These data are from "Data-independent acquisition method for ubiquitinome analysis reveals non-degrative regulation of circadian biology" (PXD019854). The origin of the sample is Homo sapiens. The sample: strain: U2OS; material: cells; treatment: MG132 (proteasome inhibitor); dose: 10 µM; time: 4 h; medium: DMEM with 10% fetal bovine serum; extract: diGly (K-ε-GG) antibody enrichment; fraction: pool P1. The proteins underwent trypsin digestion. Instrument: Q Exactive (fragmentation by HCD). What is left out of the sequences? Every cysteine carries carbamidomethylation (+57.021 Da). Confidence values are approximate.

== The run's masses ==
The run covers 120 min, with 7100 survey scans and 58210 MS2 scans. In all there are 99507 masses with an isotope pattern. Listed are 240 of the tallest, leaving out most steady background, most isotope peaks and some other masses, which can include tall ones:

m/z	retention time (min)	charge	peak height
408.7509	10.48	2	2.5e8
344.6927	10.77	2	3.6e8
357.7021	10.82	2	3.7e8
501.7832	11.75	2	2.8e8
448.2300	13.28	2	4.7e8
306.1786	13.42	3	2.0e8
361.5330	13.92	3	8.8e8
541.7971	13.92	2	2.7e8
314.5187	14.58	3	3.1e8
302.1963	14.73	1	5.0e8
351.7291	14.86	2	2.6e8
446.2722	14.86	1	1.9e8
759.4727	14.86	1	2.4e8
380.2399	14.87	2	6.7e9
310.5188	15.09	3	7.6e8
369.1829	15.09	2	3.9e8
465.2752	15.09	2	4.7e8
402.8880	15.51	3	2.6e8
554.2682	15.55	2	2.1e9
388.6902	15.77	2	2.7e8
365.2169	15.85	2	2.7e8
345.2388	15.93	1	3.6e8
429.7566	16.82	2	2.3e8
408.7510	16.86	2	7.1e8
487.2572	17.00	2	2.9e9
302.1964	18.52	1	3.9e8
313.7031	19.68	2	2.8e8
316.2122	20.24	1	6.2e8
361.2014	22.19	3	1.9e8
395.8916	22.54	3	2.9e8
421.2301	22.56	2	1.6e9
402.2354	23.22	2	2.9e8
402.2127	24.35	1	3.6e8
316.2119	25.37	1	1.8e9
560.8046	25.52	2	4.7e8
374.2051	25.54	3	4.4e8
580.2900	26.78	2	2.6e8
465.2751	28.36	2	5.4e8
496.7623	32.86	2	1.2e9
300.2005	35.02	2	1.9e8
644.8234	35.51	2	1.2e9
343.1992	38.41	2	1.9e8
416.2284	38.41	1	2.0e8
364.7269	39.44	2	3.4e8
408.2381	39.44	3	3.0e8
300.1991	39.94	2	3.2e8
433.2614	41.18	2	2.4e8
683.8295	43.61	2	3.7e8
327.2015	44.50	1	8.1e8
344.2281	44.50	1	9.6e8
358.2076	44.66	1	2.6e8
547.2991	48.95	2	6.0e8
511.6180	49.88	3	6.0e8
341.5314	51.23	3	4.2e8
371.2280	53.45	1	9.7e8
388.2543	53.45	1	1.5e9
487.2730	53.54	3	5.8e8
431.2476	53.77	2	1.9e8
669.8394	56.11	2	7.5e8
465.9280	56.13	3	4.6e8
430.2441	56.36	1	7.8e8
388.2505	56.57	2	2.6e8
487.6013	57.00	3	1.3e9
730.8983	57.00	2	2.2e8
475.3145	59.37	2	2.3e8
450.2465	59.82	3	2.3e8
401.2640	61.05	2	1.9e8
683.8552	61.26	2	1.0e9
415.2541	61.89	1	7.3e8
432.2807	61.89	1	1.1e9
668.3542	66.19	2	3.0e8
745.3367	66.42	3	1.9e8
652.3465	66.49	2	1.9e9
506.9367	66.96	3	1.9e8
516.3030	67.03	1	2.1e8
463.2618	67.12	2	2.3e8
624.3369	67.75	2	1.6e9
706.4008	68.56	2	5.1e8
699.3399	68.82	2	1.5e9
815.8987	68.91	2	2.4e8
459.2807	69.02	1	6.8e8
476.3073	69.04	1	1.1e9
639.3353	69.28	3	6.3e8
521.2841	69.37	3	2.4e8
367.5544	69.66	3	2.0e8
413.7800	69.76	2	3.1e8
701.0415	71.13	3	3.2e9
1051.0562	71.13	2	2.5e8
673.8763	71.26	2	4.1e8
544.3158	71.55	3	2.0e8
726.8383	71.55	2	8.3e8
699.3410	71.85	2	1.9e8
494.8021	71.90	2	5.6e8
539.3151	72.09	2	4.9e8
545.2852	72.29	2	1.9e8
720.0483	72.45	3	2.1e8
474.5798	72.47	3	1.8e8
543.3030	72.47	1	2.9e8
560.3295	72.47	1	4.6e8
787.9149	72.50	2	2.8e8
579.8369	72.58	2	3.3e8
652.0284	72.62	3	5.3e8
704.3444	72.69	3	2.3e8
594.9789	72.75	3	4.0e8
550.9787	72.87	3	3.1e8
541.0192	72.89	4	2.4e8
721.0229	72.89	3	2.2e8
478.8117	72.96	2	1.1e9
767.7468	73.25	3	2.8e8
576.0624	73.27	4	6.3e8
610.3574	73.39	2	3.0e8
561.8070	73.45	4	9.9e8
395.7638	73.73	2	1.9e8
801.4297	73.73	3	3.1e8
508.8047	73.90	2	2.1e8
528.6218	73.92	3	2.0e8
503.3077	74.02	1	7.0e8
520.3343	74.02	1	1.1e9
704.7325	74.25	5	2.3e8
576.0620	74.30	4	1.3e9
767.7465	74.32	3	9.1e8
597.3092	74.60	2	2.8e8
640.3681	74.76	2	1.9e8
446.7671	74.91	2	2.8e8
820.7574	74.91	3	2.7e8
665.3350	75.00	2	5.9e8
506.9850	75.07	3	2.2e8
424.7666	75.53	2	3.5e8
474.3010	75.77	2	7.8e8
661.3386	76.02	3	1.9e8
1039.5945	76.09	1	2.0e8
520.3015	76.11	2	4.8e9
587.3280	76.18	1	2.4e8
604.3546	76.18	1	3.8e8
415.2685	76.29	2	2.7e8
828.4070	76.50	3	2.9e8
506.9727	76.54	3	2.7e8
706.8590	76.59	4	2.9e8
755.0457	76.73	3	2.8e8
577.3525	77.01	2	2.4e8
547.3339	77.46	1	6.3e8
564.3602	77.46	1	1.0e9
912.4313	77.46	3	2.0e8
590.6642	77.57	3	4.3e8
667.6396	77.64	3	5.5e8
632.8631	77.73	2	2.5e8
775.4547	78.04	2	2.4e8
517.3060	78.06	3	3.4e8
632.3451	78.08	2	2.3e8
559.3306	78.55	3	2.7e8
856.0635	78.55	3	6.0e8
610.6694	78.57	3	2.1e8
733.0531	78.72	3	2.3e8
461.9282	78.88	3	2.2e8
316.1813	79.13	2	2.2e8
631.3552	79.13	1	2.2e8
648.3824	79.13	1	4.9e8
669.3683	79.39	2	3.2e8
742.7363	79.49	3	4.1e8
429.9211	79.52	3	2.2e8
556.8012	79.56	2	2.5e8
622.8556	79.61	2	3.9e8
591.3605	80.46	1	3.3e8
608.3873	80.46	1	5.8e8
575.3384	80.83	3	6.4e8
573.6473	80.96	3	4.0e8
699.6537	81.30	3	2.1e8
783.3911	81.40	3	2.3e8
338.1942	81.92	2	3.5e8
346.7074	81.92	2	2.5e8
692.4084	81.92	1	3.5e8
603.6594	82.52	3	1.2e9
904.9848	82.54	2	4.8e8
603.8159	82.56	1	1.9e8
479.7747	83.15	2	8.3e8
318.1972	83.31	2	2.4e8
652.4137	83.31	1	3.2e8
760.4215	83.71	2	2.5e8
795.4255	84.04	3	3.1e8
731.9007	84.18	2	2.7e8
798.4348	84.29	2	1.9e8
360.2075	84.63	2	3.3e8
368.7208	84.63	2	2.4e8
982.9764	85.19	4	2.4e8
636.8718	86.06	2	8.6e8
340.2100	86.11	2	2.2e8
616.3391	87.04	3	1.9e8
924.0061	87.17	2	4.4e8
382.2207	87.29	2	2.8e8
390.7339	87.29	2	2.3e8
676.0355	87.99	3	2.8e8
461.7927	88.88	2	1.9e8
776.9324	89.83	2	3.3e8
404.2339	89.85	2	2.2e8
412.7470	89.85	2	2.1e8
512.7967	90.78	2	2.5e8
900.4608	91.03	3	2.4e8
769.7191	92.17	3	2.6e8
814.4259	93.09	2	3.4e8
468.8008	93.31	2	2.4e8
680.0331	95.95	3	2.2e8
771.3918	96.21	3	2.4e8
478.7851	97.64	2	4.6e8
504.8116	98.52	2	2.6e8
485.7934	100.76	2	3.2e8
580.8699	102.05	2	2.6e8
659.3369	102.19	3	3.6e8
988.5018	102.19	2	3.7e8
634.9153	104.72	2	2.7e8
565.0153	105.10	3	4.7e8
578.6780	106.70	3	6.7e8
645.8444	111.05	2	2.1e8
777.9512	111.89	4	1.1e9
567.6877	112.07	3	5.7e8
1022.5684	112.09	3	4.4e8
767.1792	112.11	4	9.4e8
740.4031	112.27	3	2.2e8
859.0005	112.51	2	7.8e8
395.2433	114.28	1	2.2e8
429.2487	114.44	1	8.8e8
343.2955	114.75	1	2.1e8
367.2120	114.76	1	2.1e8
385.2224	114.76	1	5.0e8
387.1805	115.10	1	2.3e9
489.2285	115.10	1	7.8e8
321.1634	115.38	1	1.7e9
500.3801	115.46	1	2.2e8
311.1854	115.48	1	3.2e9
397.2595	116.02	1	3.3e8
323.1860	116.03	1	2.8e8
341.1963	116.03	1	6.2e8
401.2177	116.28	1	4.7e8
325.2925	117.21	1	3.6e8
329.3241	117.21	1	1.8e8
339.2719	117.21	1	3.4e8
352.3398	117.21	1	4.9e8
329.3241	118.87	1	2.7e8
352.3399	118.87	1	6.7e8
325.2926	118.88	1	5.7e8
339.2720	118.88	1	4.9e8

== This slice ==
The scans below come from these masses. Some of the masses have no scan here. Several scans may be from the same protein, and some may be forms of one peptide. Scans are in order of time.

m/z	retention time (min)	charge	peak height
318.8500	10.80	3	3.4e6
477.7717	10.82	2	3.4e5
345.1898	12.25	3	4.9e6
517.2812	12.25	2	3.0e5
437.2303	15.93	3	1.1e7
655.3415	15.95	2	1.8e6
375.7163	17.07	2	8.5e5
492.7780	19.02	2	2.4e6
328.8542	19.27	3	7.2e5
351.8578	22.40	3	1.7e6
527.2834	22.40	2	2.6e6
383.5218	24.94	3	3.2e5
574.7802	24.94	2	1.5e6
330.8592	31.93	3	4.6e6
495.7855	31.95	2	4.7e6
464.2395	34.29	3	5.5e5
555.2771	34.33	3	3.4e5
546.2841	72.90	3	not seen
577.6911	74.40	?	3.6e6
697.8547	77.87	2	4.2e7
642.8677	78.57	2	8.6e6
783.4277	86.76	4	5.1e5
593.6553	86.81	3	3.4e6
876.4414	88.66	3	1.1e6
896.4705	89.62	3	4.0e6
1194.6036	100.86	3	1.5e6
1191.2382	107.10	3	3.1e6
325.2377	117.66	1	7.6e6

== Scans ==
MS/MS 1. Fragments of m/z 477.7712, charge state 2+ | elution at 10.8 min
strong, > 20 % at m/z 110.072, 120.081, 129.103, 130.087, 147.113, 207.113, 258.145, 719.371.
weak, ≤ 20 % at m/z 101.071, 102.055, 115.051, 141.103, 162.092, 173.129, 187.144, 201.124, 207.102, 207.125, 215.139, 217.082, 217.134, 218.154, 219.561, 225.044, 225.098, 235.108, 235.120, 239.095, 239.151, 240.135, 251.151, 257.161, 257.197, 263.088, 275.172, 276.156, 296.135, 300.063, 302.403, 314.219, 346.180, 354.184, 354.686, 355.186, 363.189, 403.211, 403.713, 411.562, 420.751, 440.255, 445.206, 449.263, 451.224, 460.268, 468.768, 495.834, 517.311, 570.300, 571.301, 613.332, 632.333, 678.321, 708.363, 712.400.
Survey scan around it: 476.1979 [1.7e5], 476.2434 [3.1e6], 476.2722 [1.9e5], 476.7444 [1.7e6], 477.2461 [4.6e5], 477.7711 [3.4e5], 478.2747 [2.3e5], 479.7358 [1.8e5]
Marked peaks: {"147.113": "y1 +K", "276.156": "y2 +E", "363.189": "y3 +S", "613.332": "y5 +HL", "712.400": "y6 +V", "129.103": "y1-18", "130.087": "y1-17", "258.145": "y2-18", "314.219": "a2", "468.768": "parent-18^2+", "102.055": "imm E", "110.072": "imm H"}
Possible identities:
- K(+114.04)VHLSEK (85%)
- none of these (15%)

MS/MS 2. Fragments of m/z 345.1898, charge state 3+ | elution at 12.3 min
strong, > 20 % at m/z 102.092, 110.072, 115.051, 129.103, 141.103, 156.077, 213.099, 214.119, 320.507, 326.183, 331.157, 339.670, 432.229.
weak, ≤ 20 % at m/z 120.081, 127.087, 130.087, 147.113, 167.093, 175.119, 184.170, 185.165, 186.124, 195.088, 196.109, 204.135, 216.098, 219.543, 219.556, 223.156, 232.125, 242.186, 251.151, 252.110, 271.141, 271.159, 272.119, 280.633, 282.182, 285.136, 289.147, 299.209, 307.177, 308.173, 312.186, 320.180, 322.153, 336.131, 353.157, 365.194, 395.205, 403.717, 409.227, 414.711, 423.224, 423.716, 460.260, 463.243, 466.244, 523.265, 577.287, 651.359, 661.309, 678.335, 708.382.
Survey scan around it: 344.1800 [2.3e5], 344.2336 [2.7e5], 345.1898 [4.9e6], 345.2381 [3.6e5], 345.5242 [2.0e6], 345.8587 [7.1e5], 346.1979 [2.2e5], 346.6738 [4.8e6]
Marked peaks: {"156.077": "y1 +H", "213.099": "y2 +G", "326.183": "y3 +I", "463.243": "y4 +H", "232.125": "y4^2+", "577.287": "y5 +N", "289.147": "y5^2+", "678.335": "y6 +T", "339.670": "y6^2+", "708.382": "b5", "195.088": "y2-18", "308.173": "y3-18", "280.633": "y5-17^2+", "661.309": "y6-17", "331.157": "y6-17^2+", "216.098": "int(TN)", "223.156": "int(HI-28)", "251.151": "int(HI)", "252.110": "int(NH)", "353.157": "int(TNH)", "365.194": "int(NHI)", "466.244": "int(TNHI)", "110.072": "imm H"}
Possible identities:
- LK(+114.04)TNHIGH (99%)

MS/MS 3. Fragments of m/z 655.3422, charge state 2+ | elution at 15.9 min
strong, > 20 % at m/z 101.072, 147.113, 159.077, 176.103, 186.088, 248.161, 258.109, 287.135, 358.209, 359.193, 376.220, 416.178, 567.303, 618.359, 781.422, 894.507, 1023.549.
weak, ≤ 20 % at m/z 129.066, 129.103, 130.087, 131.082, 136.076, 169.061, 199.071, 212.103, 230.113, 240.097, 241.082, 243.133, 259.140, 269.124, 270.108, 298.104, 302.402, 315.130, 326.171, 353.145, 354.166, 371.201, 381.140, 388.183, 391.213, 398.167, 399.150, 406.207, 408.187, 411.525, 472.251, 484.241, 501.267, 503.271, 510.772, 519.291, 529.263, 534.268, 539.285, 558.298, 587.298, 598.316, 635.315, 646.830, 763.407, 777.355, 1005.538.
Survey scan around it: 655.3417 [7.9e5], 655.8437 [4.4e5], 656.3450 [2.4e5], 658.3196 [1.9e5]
Marked peaks: {"147.113": "y1 +K", "248.161": "y2 +T", "376.220": "y3 +Q", "618.359": "y4 +K(+114.04)", "781.422": "y5 +Y", "391.213": "y5^2+", "894.507": "y6 +I", "1023.549": "y7 +E", "159.077": "b2 +TG", "287.135": "b3 +Q", "416.178": "b4 +E", "529.263": "b5 +I", "129.103": "y1-18", "130.087": "y1-17", "358.209": "y3-18", "359.193": "y3-17", "763.407": "y5-18", "1005.538": "y7-18", "503.271": "y7-18^2+", "567.303": "y8-18^2+", "269.124": "b3-18", "270.108": "b3-17", "398.167": "b4-18", "399.150": "b4-17", "131.082": "a2", "259.140": "a3", "388.183": "a4", "501.267": "a5", "646.830": "parent-17^2+", "186.088": "int(GQ)", "212.103": "int(QT-18)", "230.113": "int(QT)", "240.097": "int(QE-18)", "243.133": "int(EI)", "258.109": "int(QE)", "315.130": "int(GQE)", "406.207": "int(YK(+114.04))", "472.251": "int(K(+114.04)QT)", "519.291": "int(IYK(+114.04))", "534.268": "int(YK(+114.04)Q)", "635.315": "int(YK(+114.04)QT)", "101.072": "imm Q", "136.076": "imm Y"}
Possible identities:
- TGQEIYK(+114.04)QTK (99%)

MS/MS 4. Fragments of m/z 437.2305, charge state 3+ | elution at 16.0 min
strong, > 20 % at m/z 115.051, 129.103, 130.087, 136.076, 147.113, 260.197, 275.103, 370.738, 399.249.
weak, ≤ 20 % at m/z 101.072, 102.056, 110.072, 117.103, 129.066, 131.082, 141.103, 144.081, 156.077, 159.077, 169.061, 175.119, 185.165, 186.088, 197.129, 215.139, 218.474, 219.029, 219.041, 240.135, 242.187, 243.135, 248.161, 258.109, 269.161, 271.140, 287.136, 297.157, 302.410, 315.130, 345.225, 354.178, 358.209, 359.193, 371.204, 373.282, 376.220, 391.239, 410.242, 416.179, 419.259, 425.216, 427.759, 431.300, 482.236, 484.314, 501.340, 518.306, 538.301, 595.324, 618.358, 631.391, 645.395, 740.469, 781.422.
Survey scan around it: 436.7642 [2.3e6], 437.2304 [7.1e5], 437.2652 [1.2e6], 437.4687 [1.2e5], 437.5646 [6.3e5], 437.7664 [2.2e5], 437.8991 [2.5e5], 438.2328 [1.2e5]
The same neutral mass as scan 3, at another charge and at about the same time. The peaks in common include that scan's b2, b3, b4, y1, y2, y3, y4 and y5.
Marked peaks: {"147.113": "y1 +K", "248.161": "y2 +T", "376.220": "y3 +Q", "618.358": "y4 +K(+114.04)", "781.422": "y5 +Y", "159.077": "b2 +TG", "287.136": "b3 +Q", "416.179": "b4 +E", "129.103": "y1-18", "130.087": "y1-17", "358.209": "y3-18", "359.193": "y3-17", "131.082": "a2", "315.130": "int(GQE)", "101.072": "imm Q", "102.056": "imm E", "136.076": "imm Y"}
Possible identities:
- TGQEIYK(+114.04)QTK (99%)

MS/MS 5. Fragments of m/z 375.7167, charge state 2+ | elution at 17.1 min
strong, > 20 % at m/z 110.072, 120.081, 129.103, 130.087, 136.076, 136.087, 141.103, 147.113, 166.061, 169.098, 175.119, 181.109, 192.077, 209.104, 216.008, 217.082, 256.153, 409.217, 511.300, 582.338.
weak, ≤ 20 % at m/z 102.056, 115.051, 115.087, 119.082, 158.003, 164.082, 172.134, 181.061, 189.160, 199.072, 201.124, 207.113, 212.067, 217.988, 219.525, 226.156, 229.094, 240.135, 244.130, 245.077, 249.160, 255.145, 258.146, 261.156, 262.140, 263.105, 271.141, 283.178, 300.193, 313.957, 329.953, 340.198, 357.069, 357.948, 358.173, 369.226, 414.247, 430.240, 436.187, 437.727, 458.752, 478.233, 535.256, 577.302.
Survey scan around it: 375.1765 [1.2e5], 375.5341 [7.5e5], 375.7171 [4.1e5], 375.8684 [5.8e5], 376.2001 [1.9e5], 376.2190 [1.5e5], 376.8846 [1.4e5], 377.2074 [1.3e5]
Marked peaks: {"175.119": "y1 +R", "414.247": "y4 +AAP", "511.300": "y5 +P", "256.153": "y5^2+", "582.338": "y6 +A", "340.198": "y7^2+ +P", "169.098": "b2 +AP", "240.135": "b3 +A", "255.145": "y2-17", "141.103": "a2"}
Possible identities:
- APAPAAPR (75%)
- none of these (25%)

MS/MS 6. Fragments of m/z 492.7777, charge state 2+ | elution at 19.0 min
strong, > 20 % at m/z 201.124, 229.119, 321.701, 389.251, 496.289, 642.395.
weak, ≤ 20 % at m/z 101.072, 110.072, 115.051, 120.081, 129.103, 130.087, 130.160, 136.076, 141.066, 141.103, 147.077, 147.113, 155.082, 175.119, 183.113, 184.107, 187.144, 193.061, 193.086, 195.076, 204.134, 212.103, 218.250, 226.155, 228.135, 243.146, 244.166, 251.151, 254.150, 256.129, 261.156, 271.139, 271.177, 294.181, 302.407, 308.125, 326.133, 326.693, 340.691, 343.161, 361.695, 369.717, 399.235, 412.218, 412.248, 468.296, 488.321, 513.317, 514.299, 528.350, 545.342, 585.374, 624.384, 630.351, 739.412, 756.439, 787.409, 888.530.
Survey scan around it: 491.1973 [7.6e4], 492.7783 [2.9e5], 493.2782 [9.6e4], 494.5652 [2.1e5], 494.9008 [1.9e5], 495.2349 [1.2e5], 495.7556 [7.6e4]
Marked peaks: {"147.113": "y1 +K", "389.251": "y2 +K(+114.04)", "488.321": "y3 +V", "545.342": "y4 +G", "642.395": "y5 +P", "321.701": "y5^2+", "756.439": "y6 +N", "229.119": "b2 +DL", "343.161": "b3 +N", "129.103": "y1-18", "130.087": "y1-17", "739.412": "y6-17", "326.133": "b3-17", "201.124": "a2", "155.082": "int(PG)", "184.107": "int(NP-28)", "212.103": "int(NP)", "228.135": "int(LN)", "254.150": "int(PGV)", "399.235": "int(GVK(+114.04))", "496.289": "int(PGVK(+114.04))"}
Possible identities:
- DLNPGVK(+114.04)K (99%)

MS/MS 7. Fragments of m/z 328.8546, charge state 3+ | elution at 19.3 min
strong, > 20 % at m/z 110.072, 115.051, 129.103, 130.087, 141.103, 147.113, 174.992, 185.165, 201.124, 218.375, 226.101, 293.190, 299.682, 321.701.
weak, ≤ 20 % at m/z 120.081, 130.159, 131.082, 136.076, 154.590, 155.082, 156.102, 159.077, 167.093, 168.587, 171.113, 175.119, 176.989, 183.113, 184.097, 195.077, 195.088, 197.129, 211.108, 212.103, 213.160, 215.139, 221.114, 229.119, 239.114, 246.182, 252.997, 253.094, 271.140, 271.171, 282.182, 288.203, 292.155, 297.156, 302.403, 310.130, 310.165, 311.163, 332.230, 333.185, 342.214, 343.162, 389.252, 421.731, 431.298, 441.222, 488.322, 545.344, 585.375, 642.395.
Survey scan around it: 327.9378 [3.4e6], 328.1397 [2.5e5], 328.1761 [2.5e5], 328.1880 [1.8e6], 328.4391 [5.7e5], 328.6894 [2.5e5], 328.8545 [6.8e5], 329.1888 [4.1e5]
The same neutral mass as scan 6, at another charge and at about the same time. Recurring here: that scan's b2, b3, y1, y2, y3, y4, y5 and y5^2+.
Marked peaks: {"147.113": "y1 +K", "389.252": "y2 +K(+114.04)", "488.322": "y3 +V", "545.344": "y4 +G", "642.395": "y5 +P", "321.701": "y5^2+", "229.119": "b2 +DL", "343.162": "b3 +N", "129.103": "y1-18", "130.087": "y1-17", "211.108": "b2-18", "201.124": "a2"}
Possible identities:
- DLNPGVK(+114.04)K (99%)

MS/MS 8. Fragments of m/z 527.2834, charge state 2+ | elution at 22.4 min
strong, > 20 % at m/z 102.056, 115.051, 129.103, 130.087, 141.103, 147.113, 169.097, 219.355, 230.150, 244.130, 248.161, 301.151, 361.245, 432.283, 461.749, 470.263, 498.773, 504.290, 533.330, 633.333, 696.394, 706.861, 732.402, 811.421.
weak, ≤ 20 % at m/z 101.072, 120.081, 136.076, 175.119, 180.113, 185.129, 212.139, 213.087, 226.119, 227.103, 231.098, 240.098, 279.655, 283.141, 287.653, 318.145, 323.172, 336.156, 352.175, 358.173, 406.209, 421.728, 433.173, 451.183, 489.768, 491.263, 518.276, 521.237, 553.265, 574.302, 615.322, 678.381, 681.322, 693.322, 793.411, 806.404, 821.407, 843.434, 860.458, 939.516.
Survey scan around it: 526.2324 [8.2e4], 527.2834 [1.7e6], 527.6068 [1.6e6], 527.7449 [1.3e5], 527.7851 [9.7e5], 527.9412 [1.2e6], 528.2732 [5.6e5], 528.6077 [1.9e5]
Marked peaks: {"147.113": "y1 +K", "248.161": "y2 +T", "361.245": "y3 +L", "432.283": "y4 +A", "533.330": "y5 +T", "696.394": "y6 +Y", "811.421": "y7 +D", "358.173": "b2 +K(+114.04)D", "521.237": "b3 +Y", "693.322": "b5 +TA", "806.404": "b6 +L", "129.103": "y1-18", "130.087": "y1-17", "230.150": "y2-18", "678.381": "y6-18", "793.411": "y7-18", "518.276": "parent-18^2+", "318.145": "int(YTA-18)", "336.156": "int(YTA)", "451.183": "int(DYTA)", "136.076": "imm Y"}
Possible identities:
- K(+114.04)DYTALTK (99%)

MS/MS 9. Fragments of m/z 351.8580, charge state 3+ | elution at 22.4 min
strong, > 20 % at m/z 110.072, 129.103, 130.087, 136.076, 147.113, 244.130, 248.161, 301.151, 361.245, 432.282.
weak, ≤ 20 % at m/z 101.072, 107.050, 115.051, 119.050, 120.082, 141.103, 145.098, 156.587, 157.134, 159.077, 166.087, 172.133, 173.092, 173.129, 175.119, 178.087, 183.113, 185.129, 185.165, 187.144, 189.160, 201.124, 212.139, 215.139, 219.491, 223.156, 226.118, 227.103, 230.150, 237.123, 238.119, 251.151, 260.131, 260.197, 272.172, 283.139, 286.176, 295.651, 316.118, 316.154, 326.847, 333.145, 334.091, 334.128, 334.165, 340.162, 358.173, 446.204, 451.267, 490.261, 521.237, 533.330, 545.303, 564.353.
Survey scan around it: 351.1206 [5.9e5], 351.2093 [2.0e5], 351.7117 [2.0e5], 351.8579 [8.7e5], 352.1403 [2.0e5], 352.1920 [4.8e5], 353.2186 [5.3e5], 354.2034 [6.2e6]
The same neutral mass as scan 8, in a different charge state and at about the same time. The peaks in common include that scan's b2, b3, y1, y2, y3, y4 and y5.
Marked peaks: {"147.113": "y1 +K", "248.161": "y2 +T", "361.245": "y3 +L", "432.282": "y4 +A", "533.330": "y5 +T", "358.173": "b2 +K(+114.04)D", "521.237": "b3 +Y", "129.103": "y1-18", "130.087": "y1-17", "230.150": "y2-18", "340.162": "b2-18", "286.176": "int(TAL)", "136.076": "imm Y"}
Possible identities:
- K(+114.04)DYTALTK (99%)

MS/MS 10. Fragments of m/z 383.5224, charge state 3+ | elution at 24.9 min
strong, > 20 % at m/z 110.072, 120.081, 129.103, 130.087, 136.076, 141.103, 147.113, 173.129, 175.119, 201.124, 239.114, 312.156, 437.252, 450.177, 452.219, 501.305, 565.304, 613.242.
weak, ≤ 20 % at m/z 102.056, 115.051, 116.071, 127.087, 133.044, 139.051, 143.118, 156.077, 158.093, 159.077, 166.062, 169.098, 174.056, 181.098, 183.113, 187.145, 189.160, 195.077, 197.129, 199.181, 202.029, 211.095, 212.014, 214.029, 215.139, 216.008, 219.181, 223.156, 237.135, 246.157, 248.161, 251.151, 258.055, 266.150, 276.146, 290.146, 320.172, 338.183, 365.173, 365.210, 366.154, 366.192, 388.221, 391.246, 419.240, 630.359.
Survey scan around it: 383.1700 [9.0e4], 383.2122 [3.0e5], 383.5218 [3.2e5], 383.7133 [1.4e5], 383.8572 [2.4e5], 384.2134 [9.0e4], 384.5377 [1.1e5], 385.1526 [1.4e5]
Marked peaks: {"175.119": "y1 +R", "290.146": "y2 +D", "450.177": "y3 +C", "613.242": "y4 +Y", "239.114": "b2 +HT", "338.183": "b3 +V", "437.252": "b4 +V", "158.093": "y1-17", "320.172": "b3-18", "419.240": "b4-18", "110.072": "imm H", "133.044": "imm C(cam)", "136.076": "imm Y"}
Possible identities:
- HTVVVYCDR (99%)

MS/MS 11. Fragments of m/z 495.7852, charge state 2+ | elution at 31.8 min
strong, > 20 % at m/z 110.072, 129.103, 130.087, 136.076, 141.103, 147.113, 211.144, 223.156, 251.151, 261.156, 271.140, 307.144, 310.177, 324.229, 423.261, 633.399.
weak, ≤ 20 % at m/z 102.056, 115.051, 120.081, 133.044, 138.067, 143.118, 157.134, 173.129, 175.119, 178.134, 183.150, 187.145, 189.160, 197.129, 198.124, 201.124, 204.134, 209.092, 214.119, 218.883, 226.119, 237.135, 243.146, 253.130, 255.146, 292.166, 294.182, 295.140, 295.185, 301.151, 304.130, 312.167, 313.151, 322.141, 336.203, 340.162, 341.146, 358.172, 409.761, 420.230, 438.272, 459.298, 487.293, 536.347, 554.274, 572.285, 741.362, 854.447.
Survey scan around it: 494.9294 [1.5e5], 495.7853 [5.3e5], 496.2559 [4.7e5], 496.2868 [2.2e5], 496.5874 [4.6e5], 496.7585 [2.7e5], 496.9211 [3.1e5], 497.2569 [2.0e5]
Marked peaks: {"147.113": "y1 +K", "310.177": "y2 +Y", "423.261": "y3 +I", "536.347": "y4 +L", "633.399": "y5 +P", "438.272": "y6^2+ +K(+114.04)", "358.172": "b2 +DK(+114.04)", "129.103": "y1-18", "130.087": "y1-17", "292.166": "y2-18", "340.162": "b2-18", "341.146": "b2-17", "324.229": "int(PLI)", "487.293": "int(PLIY)", "136.076": "imm Y"}
Possible identities:
- DK(+114.04)PLIYK (98%)
Probable second peptide in the scan: HLGYTLCK, charge 2, m/z 496.26; its peaks: b2 251.151, y2 307.144, y3 420.230, b5 572.285, y6 741.362, y7 854.447

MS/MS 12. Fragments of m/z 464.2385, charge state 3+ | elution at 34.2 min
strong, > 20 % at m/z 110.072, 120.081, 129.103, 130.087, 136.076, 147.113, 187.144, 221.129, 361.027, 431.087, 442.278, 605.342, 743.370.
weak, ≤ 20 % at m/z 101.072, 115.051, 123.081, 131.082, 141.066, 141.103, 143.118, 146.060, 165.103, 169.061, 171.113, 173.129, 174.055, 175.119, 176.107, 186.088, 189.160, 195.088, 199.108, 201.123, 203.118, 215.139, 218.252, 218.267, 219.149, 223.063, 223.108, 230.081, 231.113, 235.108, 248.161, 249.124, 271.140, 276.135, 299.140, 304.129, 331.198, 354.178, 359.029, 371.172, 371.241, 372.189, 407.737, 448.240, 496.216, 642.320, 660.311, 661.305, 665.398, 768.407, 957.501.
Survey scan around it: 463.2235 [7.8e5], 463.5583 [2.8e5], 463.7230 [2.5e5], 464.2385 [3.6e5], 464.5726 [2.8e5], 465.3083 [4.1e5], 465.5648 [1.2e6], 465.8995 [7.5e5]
Marked peaks: {"147.113": "y1 +K", "248.161": "y2 +T", "448.240": "y4 +AE", "642.320": "y6 +GH", "743.370": "y7 +T", "372.189": "y7^2+", "957.501": "y9 +TI", "186.088": "b2 +AN", "129.103": "y1-18", "130.087": "y1-17", "169.061": "b2-17", "110.072": "imm H", "120.081": "imm F"}
Possible identities:
- ANTFTITGHAETK (99%)

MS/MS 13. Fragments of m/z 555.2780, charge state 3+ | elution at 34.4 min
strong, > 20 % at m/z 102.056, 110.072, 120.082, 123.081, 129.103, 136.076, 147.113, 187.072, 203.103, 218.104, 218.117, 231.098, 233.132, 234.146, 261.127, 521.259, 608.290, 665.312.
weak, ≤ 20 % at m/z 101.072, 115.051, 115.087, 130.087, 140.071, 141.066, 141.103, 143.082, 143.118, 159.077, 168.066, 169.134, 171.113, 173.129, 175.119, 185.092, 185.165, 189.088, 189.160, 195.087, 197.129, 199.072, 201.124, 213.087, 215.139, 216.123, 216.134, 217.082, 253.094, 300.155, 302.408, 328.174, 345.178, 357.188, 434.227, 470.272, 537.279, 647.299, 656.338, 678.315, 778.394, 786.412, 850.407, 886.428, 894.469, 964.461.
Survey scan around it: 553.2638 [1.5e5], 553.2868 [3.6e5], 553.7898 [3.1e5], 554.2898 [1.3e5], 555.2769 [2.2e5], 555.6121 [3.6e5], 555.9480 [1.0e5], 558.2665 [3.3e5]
Marked peaks: {"147.113": "y1 +K", "234.146": "y2 +S", "434.227": "y4 +AE", "521.259": "y5 +S", "608.290": "y6 +S", "665.312": "y7 +G", "778.394": "y8 +L", "964.461": "y10 +GE", "231.098": "b2 +TE", "886.428": "b7", "129.103": "y1-18", "130.087": "y1-17", "216.134": "y2-18", "345.178": "y3-18", "647.299": "y7-18", "213.087": "b2-18", "203.103": "a2", "300.155": "int(LGE)", "470.272": "int(NK(+114.04)L)", "102.056": "imm E"}
Possible identities:
- TENK(+114.04)LGELGSSAESK (99%)

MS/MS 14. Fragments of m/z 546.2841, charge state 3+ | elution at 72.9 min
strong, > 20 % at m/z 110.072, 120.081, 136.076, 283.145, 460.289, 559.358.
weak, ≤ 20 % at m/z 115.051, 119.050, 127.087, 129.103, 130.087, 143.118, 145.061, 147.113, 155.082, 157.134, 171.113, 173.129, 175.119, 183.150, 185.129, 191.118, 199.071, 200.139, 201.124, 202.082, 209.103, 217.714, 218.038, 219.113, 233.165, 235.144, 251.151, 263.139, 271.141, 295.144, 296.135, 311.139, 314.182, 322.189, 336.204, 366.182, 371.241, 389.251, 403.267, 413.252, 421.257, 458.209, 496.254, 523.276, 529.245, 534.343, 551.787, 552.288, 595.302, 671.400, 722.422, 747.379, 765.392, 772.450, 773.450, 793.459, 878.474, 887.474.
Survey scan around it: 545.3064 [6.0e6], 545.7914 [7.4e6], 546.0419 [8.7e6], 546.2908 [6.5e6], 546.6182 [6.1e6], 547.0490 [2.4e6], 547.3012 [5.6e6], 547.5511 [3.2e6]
Marked peaks: {"147.113": "y1 +K", "389.251": "y2 +K(+114.04)", "460.289": "y3 +A", "559.358": "y4 +V", "722.422": "y5 +Y", "793.459": "y6 +A", "311.139": "b2 +YF", "458.209": "b3 +F", "529.245": "b4 +A", "129.103": "y1-18", "130.087": "y1-17", "371.241": "y2-18", "283.145": "a2", "143.118": "int(AV-28)", "171.113": "int(AV)", "191.118": "int(FA-28)", "219.113": "int(FA)", "235.144": "int(YV-28)", "263.139": "int(YV)", "295.144": "int(FF)", "314.182": "int(AK(+114.04))", "366.182": "int(FFA)", "413.252": "int(VAK(+114.04))", "120.081": "imm F", "136.076": "imm Y"}
Possible identities:
- YFFAVDTAYVAK(+114.04)K (99%)

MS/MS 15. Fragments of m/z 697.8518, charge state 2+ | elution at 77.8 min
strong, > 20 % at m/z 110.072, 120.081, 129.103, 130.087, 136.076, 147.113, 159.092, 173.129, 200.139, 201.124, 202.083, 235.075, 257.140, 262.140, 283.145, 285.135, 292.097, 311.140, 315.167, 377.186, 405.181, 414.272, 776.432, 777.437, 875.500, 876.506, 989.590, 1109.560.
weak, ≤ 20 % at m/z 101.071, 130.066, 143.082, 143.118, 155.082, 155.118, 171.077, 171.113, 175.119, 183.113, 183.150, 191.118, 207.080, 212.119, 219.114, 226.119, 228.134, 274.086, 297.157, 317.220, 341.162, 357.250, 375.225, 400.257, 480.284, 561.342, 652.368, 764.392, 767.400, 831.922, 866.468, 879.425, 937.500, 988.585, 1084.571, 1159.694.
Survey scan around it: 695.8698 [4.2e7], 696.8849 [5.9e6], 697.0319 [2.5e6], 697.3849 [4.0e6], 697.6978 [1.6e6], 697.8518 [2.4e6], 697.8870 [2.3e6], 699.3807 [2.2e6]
Against scan 14, this peptide measures about 242.14 Da lighter. Recurring here: scan 14's b2 and y1. Moved by the same mass: scan 14's y4 to 317.220 (y3 here), y5 to 480.284 (y4 here).
Marked peaks: {"147.113": "y1 +K", "317.220": "y3 +VA", "480.284": "y4 +Y", "652.368": "y6 +TA", "767.400": "y7 +D", "866.468": "y8 +V", "937.500": "y9 +A", "1084.571": "y10 +F", "311.140": "b2 +YF", "129.103": "y1-18", "130.087": "y1-17", "200.139": "y2-18", "201.124": "y2-17", "283.145": "a2", "120.081": "imm F", "136.076": "imm Y"}
Possible identities:
- YFFAVDTAYVAK (99%)
Probable second peptide in the scan: M(+15.99)SGLIVGSAFGPIK, charge 2, m/z 696.89; its peaks: b2 235.075, b3 292.097, y3 357.250, b4 405.181, y4 414.272, y5 561.342, y8 776.432, y9 875.500, y10 988.585

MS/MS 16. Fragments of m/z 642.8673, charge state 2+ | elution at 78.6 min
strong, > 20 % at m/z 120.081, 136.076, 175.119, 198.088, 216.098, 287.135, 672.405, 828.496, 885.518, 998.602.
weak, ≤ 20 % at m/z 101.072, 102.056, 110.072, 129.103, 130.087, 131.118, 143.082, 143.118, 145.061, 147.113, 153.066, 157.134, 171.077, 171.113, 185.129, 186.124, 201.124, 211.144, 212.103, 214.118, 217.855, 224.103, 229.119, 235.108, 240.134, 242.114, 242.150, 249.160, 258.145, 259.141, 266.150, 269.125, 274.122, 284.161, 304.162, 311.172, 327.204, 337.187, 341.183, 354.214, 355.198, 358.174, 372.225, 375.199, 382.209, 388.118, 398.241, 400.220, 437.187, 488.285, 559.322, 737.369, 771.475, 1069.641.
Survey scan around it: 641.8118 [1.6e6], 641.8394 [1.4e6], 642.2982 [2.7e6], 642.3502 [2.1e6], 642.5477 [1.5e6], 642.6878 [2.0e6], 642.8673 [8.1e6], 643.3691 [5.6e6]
Marked peaks: {"175.119": "y1 +R", "304.162": "y2 +E", "375.199": "y3 +A", "488.285": "y4 +L", "559.322": "y5 +A", "672.405": "y6 +L", "771.475": "y7 +V", "828.496": "y8 +G", "885.518": "y9 +G", "998.602": "y10 +L", "1069.641": "y11 +A", "145.061": "b2 +GS", "216.098": "b3 +A", "287.135": "b4 +A", "400.220": "b5 +L", "358.174": "y3-17", "198.088": "b3-18", "269.125": "b4-18", "382.209": "b5-18", "259.141": "a4", "372.225": "a5", "143.082": "int(AA)", "143.118": "int(LG-28)", "157.134": "int(AL-28)", "171.113": "int(LG)", "185.129": "int(AL)", "214.118": "int(GGV)", "242.150": "int(ALG)", "327.204": "int(LGGV)", "102.056": "imm E"}
Possible identities:
- GSAALGGVLALAER (99%)

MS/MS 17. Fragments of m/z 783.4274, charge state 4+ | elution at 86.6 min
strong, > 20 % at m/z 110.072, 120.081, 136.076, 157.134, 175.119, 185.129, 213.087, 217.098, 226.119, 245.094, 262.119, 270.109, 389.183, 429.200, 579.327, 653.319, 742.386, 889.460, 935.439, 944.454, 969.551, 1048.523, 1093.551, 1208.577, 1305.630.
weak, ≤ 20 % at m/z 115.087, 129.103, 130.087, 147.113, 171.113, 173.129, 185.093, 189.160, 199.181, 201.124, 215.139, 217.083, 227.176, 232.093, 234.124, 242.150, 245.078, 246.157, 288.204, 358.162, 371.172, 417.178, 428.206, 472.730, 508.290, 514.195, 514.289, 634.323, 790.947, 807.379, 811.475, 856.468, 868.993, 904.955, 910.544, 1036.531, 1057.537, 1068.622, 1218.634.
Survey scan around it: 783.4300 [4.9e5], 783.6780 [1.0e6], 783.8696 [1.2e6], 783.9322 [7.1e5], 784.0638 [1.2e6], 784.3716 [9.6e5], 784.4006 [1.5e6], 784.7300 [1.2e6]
Marked peaks: {"175.119": "y1 +R", "288.204": "y2 +L", "856.468": "y6", "969.551": "y7 +I", "1068.622": "y8 +V", "579.327": "y14^3+", "944.454": "b9", "472.730": "b9^2+", "1057.537": "b10 +I", "428.206": "b8-18^2+", "110.072": "imm H"}
Possible identities:
- VHTSTM(+15.99)TVAILPQPTEINLVINPK(+114.04)DLR (90%)
Probable second peptide in the scan: FNPDGFFYAYVAR, charge 2, m/z 783.87; its peaks: y2 246.157, b2 262.119, y4 508.290, y6 742.386, y7 889.460, y8 1036.531, y9 1093.551, y10 1208.577, y11 1305.630

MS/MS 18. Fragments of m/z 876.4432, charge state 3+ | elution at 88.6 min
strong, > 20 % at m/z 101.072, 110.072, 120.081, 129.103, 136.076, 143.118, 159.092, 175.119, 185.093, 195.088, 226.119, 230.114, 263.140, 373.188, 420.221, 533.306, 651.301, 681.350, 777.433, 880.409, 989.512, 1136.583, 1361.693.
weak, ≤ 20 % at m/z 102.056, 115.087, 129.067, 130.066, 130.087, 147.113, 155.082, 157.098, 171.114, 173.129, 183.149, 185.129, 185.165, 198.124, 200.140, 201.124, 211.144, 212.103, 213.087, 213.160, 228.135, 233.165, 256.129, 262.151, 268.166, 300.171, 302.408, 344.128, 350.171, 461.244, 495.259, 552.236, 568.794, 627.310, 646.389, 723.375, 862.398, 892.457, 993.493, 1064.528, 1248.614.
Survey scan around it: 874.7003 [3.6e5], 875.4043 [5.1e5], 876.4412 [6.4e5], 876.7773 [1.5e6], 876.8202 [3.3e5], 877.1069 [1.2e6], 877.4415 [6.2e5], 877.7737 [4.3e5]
Marked peaks: {"175.119": "y1 +R", "262.151": "y2 +S", "420.221": "y4 +SA", "533.306": "y5 +L", "646.389": "y6 +I", "777.433": "y7 +M", "892.457": "y8 +D", "989.512": "y9 +P", "495.259": "y9^2+", "1136.583": "y10 +F", "568.794": "y10^2+", "1361.693": "y12 +PQ", "681.350": "y12^2+", "195.088": "b2 +GH", "552.236": "b5 +NGW", "651.301": "b6 +V", "880.409": "b8 +TQ", "993.493": "b9 +I", "1064.528": "b10 +A", "862.398": "b8-18", "1248.614": "b12-18", "173.129": "int(VT-28)", "185.093": "int(PD-28)", "185.129": "int(IA)", "198.124": "int(PQ-28)", "201.124": "int(VT)", "212.103": "int(TQ-18)", "213.087": "int(PD)", "226.119": "int(PQ)", "230.114": "int(TQ)", "344.128": "int(PDM)", "373.188": "int(PQF)", "101.072": "imm Q", "110.072": "imm H", "120.081": "imm F", "159.092": "imm W"}
Possible identities:
- GHNGWVTQIATTPQFPDMILSASR (99%)

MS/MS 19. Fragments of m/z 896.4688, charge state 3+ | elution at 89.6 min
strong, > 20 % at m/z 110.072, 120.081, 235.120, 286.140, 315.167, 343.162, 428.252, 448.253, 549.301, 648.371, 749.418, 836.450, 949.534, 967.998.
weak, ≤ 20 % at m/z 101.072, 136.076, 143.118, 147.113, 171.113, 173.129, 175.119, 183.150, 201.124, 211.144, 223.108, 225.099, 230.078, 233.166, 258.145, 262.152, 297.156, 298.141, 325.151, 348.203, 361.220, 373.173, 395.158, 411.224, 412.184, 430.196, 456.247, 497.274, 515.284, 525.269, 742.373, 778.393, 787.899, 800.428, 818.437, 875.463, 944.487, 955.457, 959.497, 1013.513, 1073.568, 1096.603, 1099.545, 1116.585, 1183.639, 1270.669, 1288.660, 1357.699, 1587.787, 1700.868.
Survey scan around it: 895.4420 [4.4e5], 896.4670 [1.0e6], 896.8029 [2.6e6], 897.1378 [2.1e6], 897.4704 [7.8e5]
Marked peaks: {"175.119": "y1 +R", "262.152": "y2 +S", "361.220": "y3 +V", "448.253": "y4 +S", "549.301": "y5 +T", "648.371": "y6 +V", "749.418": "y7 +T", "836.450": "y8 +S", "949.534": "y9 +L", "1096.603": "y10 +F", "1183.639": "y11 +S", "1270.669": "y12 +S", "1357.699": "y13 +S", "1587.787": "y15 +TE", "1700.868": "y16 +L", "967.998": "y18^2+ +PH", "1116.585": "y21^2+ +SPL", "171.113": "b2 +IG", "286.140": "b3 +D", "343.162": "b4 +G", "456.247": "b5 +L", "818.437": "y8-18", "325.151": "b4-18", "525.269": "b6-18", "143.118": "a2", "258.145": "a3", "315.167": "a4", "428.252": "a5", "173.129": "int(LS-28)", "183.150": "int(PL-28)", "201.124": "int(LS)", "211.144": "int(PL)", "230.078": "int(GDG)", "235.120": "int(PH)", "348.203": "int(LPH)", "373.173": "int(DGLS)", "110.072": "imm H", "120.081": "imm F"}
Possible identities:
- IGDGLSPLPHLTESSSFLSTVTSVSR (99%)

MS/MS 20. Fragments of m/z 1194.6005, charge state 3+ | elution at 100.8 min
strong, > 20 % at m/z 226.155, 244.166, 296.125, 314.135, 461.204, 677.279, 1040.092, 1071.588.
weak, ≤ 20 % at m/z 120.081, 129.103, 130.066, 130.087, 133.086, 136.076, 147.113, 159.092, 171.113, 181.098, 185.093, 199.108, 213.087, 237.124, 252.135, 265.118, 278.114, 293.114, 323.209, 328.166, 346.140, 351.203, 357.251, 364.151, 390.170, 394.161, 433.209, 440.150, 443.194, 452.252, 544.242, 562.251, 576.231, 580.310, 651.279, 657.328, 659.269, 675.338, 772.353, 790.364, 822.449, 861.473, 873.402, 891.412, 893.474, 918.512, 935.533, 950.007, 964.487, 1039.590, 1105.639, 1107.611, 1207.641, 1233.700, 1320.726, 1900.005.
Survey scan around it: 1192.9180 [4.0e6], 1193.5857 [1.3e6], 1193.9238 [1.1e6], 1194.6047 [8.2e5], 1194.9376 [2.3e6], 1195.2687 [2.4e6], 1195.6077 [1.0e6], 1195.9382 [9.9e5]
Marked peaks: {"147.113": "y1 +K", "244.166": "y2 +P", "357.251": "y3 +I", "1207.641": "y10", "1320.726": "y11 +L", "1071.588": "y18^2+", "213.087": "b2 +DP", "314.135": "b3 +T", "461.204": "b4 +F", "576.231": "b5 +D", "677.279": "b6 +T", "790.364": "b7 +I", "891.412": "b8 +T", "129.103": "y1-18", "130.087": "y1-17", "226.155": "y2-18", "1039.590": "y18-64^2+", "296.125": "b3-18", "443.194": "b4-18", "659.269": "b6-18", "772.353": "b7-18", "873.402": "b8-18", "185.093": "a2", "433.209": "a4", "171.113": "int(LG)", "181.098": "int(PT-18)", "199.108": "int(PT)", "237.124": "int(TY-28)", "252.135": "int(PPG)", "265.118": "int(TY)", "293.114": "int(YE)", "346.140": "int(TFD-18)", "351.203": "int(PPGV)", "364.151": "int(TFD)", "390.170": "int(M(+15.99)EL)", "394.161": "int(TYE)", "440.150": "int(YM(+15.99)E)", "452.252": "int(PPGVT)", "562.251": "int(PTFDT)", "580.310": "int(PPGVTQ)", "675.338": "int(PTFDTI)", "120.081": "imm F", "136.076": "imm Y", "159.092": "imm W", "1040.092": "y18-64^2+ isotope"}
Possible identities:
- DPTFDTITYEWAPPGVTQK(+114.04)LGLQYM(+15.99)ELIPK (90%)

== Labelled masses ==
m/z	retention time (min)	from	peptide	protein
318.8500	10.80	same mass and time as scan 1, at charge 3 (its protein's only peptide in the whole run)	K(+114.04)VHLSEK	PRIM1 (or a close relative) (rests on one peptide)
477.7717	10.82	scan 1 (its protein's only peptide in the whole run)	K(+114.04)VHLSEK	PRIM1 (or a close relative) (rests on one peptide)
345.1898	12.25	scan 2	LK(+114.04)TNHIGH	RACK1
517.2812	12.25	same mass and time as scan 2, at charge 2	LK(+114.04)TNHIGH	RACK1
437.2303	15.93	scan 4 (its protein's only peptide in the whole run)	TGQEIYK(+114.04)QTK	RABGEF1 (rests on one peptide)
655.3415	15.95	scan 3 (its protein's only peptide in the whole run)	TGQEIYK(+114.04)QTK	RABGEF1 (rests on one peptide)
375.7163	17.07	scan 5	APAPAAPR (uncertain)	MTCL1 (or a close relative), if the peptide is right
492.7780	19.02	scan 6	DLNPGVK(+114.04)K	LMCD1
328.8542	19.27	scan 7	DLNPGVK(+114.04)K	LMCD1
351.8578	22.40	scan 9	K(+114.04)DYTALTK	ATRX
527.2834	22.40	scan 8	K(+114.04)DYTALTK	ATRX
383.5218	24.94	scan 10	HTVVVYCDR	DCAKD
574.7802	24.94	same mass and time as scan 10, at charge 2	HTVVVYCDR	DCAKD
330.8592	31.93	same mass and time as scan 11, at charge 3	DK(+114.04)PLIYK	ATRX
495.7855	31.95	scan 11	DK(+114.04)PLIYK	ATRX
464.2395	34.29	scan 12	ANTFTITGHAETK	BTF3
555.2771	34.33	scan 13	TENK(+114.04)LGELGSSAESK	MTCL1
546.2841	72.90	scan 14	YFFAVDTAYVAK(+114.04)K	YIF1A
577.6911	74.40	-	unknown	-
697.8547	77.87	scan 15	YFFAVDTAYVAK	YIF1A
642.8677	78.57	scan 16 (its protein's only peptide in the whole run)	GSAALGGVLALAER	MZT2A (rests on one peptide)
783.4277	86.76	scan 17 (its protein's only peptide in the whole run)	VHTSTM(+15.99)TVAILPQPTEINLVINPK(+114.04)DLR	MTRF1L (rests on one peptide)
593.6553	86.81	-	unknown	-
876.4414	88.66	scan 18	GHNGWVTQIATTPQFPDMILSASR	RACK1
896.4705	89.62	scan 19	IGDGLSPLPHLTESSSFLSTVTSVSR	MTCL1
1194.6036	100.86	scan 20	DPTFDTITYEWAPPGVTQK(+114.04)LGLQYM(+15.99)ELIPK	LMCD1
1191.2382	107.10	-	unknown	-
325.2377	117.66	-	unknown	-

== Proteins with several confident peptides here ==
- Scans 2 and 18: 2 peptides of Small ribosomal subunit protein RACK1 (RACK1, P63244). These scans cover residues 13-36 and 184-191 of its 317 residues.
- Scans 6, 7 and 20: 2 peptides of LIM and cysteine-rich domains protein 1 (LMCD1, Q9NZU5). These scans cover residues 7-14 and 110-139 of its 365 residues.
- Scans 8, 9 and 11: 2 peptides of Transcriptional regulator ATRX (ATRX, P46100). These scans cover residues 1818-1825 and 2066-2072 of its 2492 residues.
- Scans 13 and 19: 2 peptides of Microtubule cross-linking factor 1 (MTCL1, Q9Y4B5). These scans cover residues 896-921 and 1192-1206 of its 1905 residues. Scan 5 may belong here too.
- Scans 14 and 15: 2 peptides of Protein YIF1A (YIF1A, O95070). These scans cover residues 93-105 of its 293 residues.